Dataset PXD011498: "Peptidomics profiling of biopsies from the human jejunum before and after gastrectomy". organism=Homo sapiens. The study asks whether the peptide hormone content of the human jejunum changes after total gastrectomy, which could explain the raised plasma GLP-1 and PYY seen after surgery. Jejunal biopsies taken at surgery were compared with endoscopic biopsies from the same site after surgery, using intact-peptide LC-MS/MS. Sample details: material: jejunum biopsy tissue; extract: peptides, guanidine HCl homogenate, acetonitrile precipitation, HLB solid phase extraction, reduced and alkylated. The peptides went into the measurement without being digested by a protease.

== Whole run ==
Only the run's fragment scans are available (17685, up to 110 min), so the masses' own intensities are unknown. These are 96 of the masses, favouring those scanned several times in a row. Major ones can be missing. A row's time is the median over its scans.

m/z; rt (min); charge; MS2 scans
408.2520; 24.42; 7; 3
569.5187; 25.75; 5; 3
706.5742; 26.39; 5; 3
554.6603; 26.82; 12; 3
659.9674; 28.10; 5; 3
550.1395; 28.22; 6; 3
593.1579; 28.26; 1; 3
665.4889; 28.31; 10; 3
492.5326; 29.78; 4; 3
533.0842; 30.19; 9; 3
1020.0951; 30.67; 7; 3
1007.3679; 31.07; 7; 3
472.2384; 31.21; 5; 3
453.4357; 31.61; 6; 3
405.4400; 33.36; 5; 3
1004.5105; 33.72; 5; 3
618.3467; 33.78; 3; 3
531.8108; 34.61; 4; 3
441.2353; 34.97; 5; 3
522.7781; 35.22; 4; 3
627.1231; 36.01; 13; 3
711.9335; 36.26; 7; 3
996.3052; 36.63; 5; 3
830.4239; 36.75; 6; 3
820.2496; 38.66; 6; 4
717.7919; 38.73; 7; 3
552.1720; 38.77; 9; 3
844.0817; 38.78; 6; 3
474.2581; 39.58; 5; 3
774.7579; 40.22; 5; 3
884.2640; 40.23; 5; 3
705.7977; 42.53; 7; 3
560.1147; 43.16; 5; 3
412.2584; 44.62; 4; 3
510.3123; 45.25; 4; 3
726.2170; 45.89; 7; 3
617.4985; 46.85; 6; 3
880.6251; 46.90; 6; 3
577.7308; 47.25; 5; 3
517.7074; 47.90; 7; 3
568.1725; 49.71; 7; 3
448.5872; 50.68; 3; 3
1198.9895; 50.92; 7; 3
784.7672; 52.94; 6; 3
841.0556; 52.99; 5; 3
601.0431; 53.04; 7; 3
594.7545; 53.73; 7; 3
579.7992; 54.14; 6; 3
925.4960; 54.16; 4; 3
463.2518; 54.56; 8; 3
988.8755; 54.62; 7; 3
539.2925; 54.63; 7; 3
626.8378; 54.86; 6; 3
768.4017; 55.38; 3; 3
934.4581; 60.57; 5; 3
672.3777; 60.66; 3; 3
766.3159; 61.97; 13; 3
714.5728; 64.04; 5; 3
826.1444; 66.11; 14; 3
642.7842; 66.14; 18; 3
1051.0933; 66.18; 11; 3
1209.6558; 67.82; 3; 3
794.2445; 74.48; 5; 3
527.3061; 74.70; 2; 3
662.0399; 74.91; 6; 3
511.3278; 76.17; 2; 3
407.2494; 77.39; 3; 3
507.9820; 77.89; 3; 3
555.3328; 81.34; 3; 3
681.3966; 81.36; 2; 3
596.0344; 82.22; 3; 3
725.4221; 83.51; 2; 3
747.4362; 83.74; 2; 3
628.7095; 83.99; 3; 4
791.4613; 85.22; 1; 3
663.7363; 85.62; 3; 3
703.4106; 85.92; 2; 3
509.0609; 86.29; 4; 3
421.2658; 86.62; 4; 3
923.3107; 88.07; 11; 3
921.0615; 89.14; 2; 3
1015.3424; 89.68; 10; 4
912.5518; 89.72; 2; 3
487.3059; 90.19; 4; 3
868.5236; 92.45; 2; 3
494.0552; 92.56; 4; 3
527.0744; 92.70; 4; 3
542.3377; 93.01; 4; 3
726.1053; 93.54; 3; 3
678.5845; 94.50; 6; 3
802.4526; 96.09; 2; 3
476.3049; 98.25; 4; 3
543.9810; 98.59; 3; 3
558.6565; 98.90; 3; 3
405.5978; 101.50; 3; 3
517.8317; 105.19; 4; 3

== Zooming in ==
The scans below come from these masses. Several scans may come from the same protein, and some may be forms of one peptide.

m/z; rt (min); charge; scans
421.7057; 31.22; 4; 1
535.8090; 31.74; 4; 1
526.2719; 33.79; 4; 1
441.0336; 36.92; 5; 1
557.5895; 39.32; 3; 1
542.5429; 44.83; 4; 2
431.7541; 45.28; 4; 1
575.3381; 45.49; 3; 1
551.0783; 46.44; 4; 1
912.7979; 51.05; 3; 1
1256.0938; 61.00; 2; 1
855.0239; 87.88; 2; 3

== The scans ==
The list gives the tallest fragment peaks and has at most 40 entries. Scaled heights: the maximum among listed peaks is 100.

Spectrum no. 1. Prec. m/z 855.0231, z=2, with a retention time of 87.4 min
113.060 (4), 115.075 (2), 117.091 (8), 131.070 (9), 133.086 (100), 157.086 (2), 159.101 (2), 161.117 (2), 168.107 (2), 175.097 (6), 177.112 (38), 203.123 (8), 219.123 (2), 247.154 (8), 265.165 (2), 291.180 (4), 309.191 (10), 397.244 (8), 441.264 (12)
Suggested sequence: no confident match

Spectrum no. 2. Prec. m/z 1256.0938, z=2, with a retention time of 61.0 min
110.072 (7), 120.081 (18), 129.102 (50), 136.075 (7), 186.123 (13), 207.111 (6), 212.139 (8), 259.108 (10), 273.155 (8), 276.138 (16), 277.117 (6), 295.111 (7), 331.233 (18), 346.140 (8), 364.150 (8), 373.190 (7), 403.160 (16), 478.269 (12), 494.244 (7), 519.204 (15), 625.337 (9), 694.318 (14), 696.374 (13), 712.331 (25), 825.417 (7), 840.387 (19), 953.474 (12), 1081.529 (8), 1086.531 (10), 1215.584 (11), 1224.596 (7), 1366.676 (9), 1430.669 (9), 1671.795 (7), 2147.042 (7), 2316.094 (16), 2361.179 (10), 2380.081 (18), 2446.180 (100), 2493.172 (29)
Suggested sequence: [Acetyl]-SFSGKYQLQSQENFEAFM[Oxidation]KAI, 99%
Protein: Fatty acid-binding protein, liver (FABP1, P07148)
Explained peaks: 331.233 -> y3 | 478.269 -> y4 | 625.337 -> y5 | 696.374 -> y6 | 825.417 -> y7 | 1086.531 -> y9 | 1430.669 -> y12 | 1671.795 -> y14 | 277.117 -> b2 | 364.150 -> b3 | 712.331 -> b6 | 840.387 -> b7 | 953.474 -> b8 | 1081.529 -> b9 | 2380.081 -> b20 | 259.108 -> b2-H2O | 346.140 -> b3-H2O | 403.160 -> b4-H2O | 694.318 -> b6-H2O | 2316.094 -> b20-CH4SO | 186.123 -> int GK | 273.155 -> int SGK | 276.138 -> int M[Oxidation]K | 295.111 -> int FM[Oxidation] | 494.244 -> int AFM[Oxidation]K | 120.081 -> F immonium | 136.075 -> Y immonium

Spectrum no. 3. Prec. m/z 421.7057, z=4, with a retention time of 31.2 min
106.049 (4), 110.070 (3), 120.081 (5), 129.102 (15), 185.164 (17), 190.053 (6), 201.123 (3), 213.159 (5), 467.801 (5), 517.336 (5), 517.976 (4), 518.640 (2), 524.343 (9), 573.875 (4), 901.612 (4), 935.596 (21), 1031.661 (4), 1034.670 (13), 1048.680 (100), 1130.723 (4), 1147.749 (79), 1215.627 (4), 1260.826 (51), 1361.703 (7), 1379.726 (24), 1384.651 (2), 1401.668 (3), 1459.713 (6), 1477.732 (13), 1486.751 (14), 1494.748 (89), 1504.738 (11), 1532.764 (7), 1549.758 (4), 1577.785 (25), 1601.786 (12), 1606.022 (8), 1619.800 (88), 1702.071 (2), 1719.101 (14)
Suggested sequence: [Acetyl]-M[Oxidation]DFSRRSFHRSLS, 90%
Protein: Keratin, type I cytoskeletal 20 (KRT20, P35900) (or a close relative)
Explained peaks: 106.049 -> y1 | 1379.726 -> y11 | 1494.748 -> y12 | 190.053 -> b1 | 201.123 -> y2-H2O | 1215.627 -> y10-NH3 | 1361.703 -> y11-H2O | 1477.732 -> y12-NH3 | 1401.668 -> b11-CH4SO | 110.070 -> H immonium | 120.081 -> F immonium

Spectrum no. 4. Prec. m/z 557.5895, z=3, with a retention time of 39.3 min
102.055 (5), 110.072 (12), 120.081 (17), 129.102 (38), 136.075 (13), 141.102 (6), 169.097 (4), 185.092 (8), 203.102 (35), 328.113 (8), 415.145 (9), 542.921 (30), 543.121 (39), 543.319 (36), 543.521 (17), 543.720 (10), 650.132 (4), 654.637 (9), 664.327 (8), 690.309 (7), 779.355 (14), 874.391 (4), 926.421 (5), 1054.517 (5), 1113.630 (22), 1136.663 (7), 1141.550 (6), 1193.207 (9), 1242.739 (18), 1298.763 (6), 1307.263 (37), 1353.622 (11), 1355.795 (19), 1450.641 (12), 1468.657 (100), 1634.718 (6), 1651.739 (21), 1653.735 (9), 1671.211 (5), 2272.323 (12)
Suggested sequence: SGKYDLDFKSPDDPS, 99%
Protein: Alpha-enolase (ENO1, P06733)
Explained peaks: 203.102 -> y2 | 664.327 -> b6 | 779.355 -> b7 | 926.421 -> b8 | 1054.517 -> b9 | 1141.550 -> b10 | 1353.622 -> b12 | 1468.657 -> b13 | 185.092 -> y2-H2O | 415.145 -> y4-H2O | 874.391 -> y8-H2O | 1450.641 -> b13-H2O | 328.113 -> int PDD | 120.081 -> F immonium | 136.075 -> Y immonium

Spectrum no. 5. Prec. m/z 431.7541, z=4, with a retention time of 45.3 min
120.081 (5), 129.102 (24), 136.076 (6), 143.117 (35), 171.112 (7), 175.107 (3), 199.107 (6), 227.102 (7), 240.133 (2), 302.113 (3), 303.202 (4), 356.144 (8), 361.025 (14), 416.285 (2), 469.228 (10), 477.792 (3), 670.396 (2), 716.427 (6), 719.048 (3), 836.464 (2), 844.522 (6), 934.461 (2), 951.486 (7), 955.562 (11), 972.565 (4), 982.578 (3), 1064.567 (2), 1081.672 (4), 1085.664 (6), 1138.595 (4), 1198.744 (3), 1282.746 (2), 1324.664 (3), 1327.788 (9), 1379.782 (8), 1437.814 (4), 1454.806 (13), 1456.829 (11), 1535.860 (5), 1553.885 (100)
Suggested sequence: GLPEELIQKGKDIKGV, 99%
Protein: Fatty acid-binding protein, liver (FABP1, P07148)
Explained peaks: 175.107 -> y2 | 303.202 -> y3 | 416.285 -> y4 | 716.427 -> y7 | 844.522 -> y8 | 1085.664 -> y10 | 1198.744 -> y11 | 1327.788 -> y12 | 1456.829 -> y13 | 1553.885 -> y14 | 171.112 -> b2 | 955.562 -> y9-NH3 | 477.792 -> y9-H2O^2+ | 1535.860 -> y14-H2O | 143.117 -> a2 | 199.107 -> int PE-CO | 227.102 -> int PE | 356.144 -> int PEE | 469.228 -> int LPEE

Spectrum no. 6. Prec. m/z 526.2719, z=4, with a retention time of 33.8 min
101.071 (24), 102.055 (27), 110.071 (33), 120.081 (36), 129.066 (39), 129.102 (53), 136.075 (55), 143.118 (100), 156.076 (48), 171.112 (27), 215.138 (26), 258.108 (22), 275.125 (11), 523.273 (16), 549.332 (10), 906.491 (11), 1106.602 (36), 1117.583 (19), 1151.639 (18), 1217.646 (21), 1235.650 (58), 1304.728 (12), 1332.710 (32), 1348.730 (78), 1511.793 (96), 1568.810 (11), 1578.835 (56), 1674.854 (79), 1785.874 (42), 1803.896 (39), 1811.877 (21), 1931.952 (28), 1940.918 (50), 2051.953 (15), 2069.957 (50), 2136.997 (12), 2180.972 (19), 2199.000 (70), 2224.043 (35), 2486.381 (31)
Suggested sequence: AVGAEYYLESLNKDKKHH, 99%
Protein: NADH dehydrogenase [ubiquinone] 1 beta subcomplex subunit 3 (NDUFB3, O43676)
Explained peaks: 156.076 -> y1 | 906.491 -> y7 | 1106.602 -> y9 | 1235.650 -> y10 | 1348.730 -> y11 | 1511.793 -> y12 | 1674.854 -> y13 | 1803.896 -> y14 | 1931.952 -> y16 | 171.112 -> b2 | 275.125 -> y2-H2O | 1217.646 -> y10-H2O | 1785.874 -> y14-H2O | 143.118 -> a2 | 101.071 -> int GA-CO | 129.066 -> int GA | 258.108 -> int GAE | 102.055 -> E immonium | 110.071 -> H immonium | 136.075 -> Y immonium

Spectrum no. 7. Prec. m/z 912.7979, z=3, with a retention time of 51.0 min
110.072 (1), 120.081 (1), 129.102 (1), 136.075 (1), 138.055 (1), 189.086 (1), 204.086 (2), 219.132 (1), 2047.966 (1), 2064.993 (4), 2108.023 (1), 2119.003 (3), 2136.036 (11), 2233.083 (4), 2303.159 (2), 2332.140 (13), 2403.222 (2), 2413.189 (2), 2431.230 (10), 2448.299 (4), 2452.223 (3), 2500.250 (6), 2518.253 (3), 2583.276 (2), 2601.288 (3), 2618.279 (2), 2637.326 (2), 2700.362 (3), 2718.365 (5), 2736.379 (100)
Suggested sequence: [Acetyl]-MDFSRRSFHRSLSSSLQAPVVSTV, 90%
Protein: Keratin, type I cytoskeletal 20 (KRT20, P35900) (or a close relative)
Explained peaks: 219.132 -> y2 | 2448.299 -> y22 | 2064.993 -> b17 | 2136.036 -> b18 | 2233.083 -> b19 | 2332.140 -> b20 | 2431.230 -> b21 | 2518.253 -> b22 | 2047.966 -> b17-NH3 | 2119.003 -> b18-NH3 | 2413.189 -> b21-H2O | 2500.250 -> b22-H2O | 2601.288 -> b23-H2O | 2108.023 -> a18 | 2403.222 -> a21 | 2736.379 -> prec | 110.072 -> H immonium | 120.081 -> F immonium

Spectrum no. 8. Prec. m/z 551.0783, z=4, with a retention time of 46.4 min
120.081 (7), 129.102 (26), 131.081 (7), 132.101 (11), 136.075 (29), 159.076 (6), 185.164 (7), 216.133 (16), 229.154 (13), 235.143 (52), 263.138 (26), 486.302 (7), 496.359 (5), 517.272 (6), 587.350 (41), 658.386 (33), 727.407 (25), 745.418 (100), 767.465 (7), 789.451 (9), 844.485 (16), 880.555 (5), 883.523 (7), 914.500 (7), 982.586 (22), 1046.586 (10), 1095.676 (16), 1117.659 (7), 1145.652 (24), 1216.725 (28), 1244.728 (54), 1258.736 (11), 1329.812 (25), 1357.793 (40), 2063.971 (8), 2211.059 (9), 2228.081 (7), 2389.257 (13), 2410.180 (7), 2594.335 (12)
Suggested sequence: YVSKPTLKEVVIVSATRTPI, 99%
Protein: Acetyl-CoA acetyltransferase, mitochondrial (ACAT1, P24752)
Explained peaks: 132.101 -> y1 | 229.154 -> y2 | 486.302 -> y4 | 587.350 -> y5 | 658.386 -> y6 | 745.418 -> y7 | 844.485 -> y8 | 263.138 -> b2 | 789.451 -> b7 | 1046.586 -> b9 | 1145.652 -> b10 | 1244.728 -> b11 | 1357.793 -> b12 | 727.407 -> y7-H2O | 235.143 -> a2 | 1117.659 -> a10 | 1216.725 -> a11 | 1329.812 -> a12 | 131.081 -> int SA-CO | 159.076 -> int SA | 216.133 -> int SK | 136.075 -> Y immonium

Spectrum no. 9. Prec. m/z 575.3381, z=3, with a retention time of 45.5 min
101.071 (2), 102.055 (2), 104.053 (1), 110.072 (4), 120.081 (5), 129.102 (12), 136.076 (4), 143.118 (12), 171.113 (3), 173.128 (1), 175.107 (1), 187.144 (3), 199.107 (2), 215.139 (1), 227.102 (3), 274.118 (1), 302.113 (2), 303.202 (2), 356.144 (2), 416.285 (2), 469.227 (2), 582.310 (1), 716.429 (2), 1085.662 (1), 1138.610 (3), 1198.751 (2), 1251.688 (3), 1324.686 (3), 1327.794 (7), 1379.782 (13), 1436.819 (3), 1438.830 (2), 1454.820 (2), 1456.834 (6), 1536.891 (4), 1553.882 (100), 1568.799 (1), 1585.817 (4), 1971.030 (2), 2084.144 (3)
Same neutral mass as scan 5, in a different charge state and at about the same time. Shared peaks include scan 5's y3, y4, y7, y10, y11, y12, y13 and y14.
Suggested sequence: GLPEELIQKGKDIKGV, 99%
Protein: Fatty acid-binding protein, liver (FABP1, P07148)
Explained peaks: 175.107 -> y2 | 303.202 -> y3 | 416.285 -> y4 | 716.429 -> y7 | 1085.662 -> y10 | 1198.751 -> y11 | 1327.794 -> y12 | 1456.834 -> y13 | 1553.882 -> y14 | 171.113 -> b2 | 1438.830 -> y13-H2O | 143.118 -> a2 | 199.107 -> int PE-CO | 227.102 -> int PE | 356.144 -> int PEE | 469.227 -> int LPEE | 582.310 -> int PEELI | 101.071 -> Q immonium | 102.055 -> E immonium

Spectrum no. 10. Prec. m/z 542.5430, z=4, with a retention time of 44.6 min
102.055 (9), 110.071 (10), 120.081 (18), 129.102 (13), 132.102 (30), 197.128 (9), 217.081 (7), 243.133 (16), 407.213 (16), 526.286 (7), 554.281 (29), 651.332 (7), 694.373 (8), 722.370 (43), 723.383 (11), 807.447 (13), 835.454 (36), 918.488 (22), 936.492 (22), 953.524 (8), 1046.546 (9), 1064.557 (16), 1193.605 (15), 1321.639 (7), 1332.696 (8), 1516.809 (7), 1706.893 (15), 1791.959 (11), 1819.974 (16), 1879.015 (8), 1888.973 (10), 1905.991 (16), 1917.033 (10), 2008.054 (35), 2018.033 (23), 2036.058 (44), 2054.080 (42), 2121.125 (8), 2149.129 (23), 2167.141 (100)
Suggested sequence: [Acetyl]-AHRFPALTQEQKKELSEI, 99%
Protein: Fructose-bisphosphate aldolase B (ALDOB, P05062)
Explained peaks: 132.102 -> y1 | 1332.696 -> y11 | 723.383 -> y12^2+ | 1516.809 -> y13 | 807.447 -> y14^2+ | 1917.033 -> y16 | 2054.080 -> y17 | 407.213 -> b3 | 554.281 -> b4 | 651.332 -> b5 | 722.370 -> b6 | 835.454 -> b7 | 936.492 -> b8 | 1064.557 -> b9 | 1193.605 -> b10 | 1706.893 -> b14 | 1819.974 -> b15 | 2036.058 -> b17 | 243.133 -> y2-H2O | 918.488 -> b8-H2O | 1046.546 -> b9-H2O | 1888.973 -> b16-H2O | 2018.033 -> b17-H2O | 526.286 -> a4 | 694.373 -> a6 | 2008.054 -> a17 | 2167.141 -> prec | 217.081 -> int SE | 102.055 -> E immonium | 110.071 -> H immonium | 120.081 -> F immonium

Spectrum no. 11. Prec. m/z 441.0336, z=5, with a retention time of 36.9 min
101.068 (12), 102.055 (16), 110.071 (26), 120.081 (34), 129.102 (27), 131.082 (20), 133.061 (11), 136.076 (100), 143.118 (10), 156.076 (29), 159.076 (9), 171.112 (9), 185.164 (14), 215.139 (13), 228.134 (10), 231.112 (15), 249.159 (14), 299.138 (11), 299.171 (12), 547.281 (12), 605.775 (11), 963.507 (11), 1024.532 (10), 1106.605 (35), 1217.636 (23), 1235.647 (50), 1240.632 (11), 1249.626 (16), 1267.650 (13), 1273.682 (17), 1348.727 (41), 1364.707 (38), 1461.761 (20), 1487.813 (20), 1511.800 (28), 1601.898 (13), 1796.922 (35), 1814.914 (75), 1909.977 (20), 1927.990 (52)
Compared with scan 6, the neutral mass is about 99.07 Da heavier. Shared peaks include that scan's y1, y9, y10, y11 and y12.
Suggested sequence: VAVGAEYYLESLNKDKKHH, 90%
Protein: NADH dehydrogenase [ubiquinone] 1 beta subcomplex subunit 3 (NDUFB3, O43676)
Explained peaks: 156.076 -> y1 | 1106.605 -> y9 | 1235.647 -> y10 | 1348.727 -> y11 | 1511.800 -> y12 | 171.112 -> b2 | 1217.636 -> y10-H2O | 143.118 -> a2 | 228.134 -> int AVG | 299.171 -> int AVGA | 102.055 -> E immonium | 110.071 -> H immonium | 136.076 -> Y immonium

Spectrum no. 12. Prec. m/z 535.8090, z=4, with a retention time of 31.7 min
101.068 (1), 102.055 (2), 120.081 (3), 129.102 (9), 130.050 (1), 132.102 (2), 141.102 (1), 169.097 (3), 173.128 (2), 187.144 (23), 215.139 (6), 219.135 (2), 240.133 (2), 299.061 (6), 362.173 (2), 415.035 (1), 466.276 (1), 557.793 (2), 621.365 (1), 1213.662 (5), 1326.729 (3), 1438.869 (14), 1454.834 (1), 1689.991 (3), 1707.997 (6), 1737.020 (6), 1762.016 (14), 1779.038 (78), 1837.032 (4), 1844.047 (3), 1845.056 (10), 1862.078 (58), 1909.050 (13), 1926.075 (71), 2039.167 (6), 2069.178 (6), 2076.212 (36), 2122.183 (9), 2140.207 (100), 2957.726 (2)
Suggested sequence: TIM[Oxidation]PKDIQLARRIRGERA, 60%
Protein: Histone H3.3 (H3-3A, P84243) (or a close relative), if the peptide is right
Explained peaks: 1438.869 -> y12 | 1779.038 -> y15 | 1926.075 -> y16 | 2039.167 -> y17 | 215.139 -> b2 | 362.173 -> b3 | 1762.016 -> y15-NH3 | 1862.078 -> y16-CH4SO | 1909.050 -> y16-NH3 | 187.144 -> a2 | 2140.207 -> prec | 102.055 -> E immonium

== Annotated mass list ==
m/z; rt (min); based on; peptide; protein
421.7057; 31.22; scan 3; [Acetyl]-M[Oxidation]DFSRRSFHRSLS; KRT20 (or a close relative)
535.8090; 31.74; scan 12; TIM[Oxidation]PKDIQLARRIRGERA (uncertain); H3-3A (or a close relative), if the peptide is right
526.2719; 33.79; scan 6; AVGAEYYLESLNKDKKHH; NDUFB3
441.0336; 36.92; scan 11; VAVGAEYYLESLNKDKKHH; NDUFB3
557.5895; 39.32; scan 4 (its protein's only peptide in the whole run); SGKYDLDFKSPDDPS; ENO1 (rests on one peptide)
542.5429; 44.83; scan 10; [Acetyl]-AHRFPALTQEQKKELSEI; ALDOB
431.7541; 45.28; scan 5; GLPEELIQKGKDIKGV; FABP1
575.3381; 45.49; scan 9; GLPEELIQKGKDIKGV; FABP1
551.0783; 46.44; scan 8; YVSKPTLKEVVIVSATRTPI; ACAT1
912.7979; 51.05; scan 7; [Acetyl]-MDFSRRSFHRSLSSSLQAPVVSTV; KRT20 (or a close relative)
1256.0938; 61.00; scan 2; [Acetyl]-SFSGKYQLQSQENFEAFM[Oxidation]KAI; FABP1
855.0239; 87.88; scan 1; not assigned; -

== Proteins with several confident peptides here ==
- Scans 2, 5 and 9: 2 peptides of Fatty acid-binding protein, liver (FABP1, P07148). These scans cover residues 2-38 of its 127 residues.
- Scans 3 and 7: 2 peptides of Keratin, type I cytoskeletal 20 (KRT20, P35900). These scans cover residues 1-24 of its 424 residues.
- Scans 6 and 11: 2 peptides of NADH dehydrogenase [ubiquinone] 1 beta subcomplex subunit 3 (NDUFB3, O43676). These scans cover residues 80-98 of its 98 residues.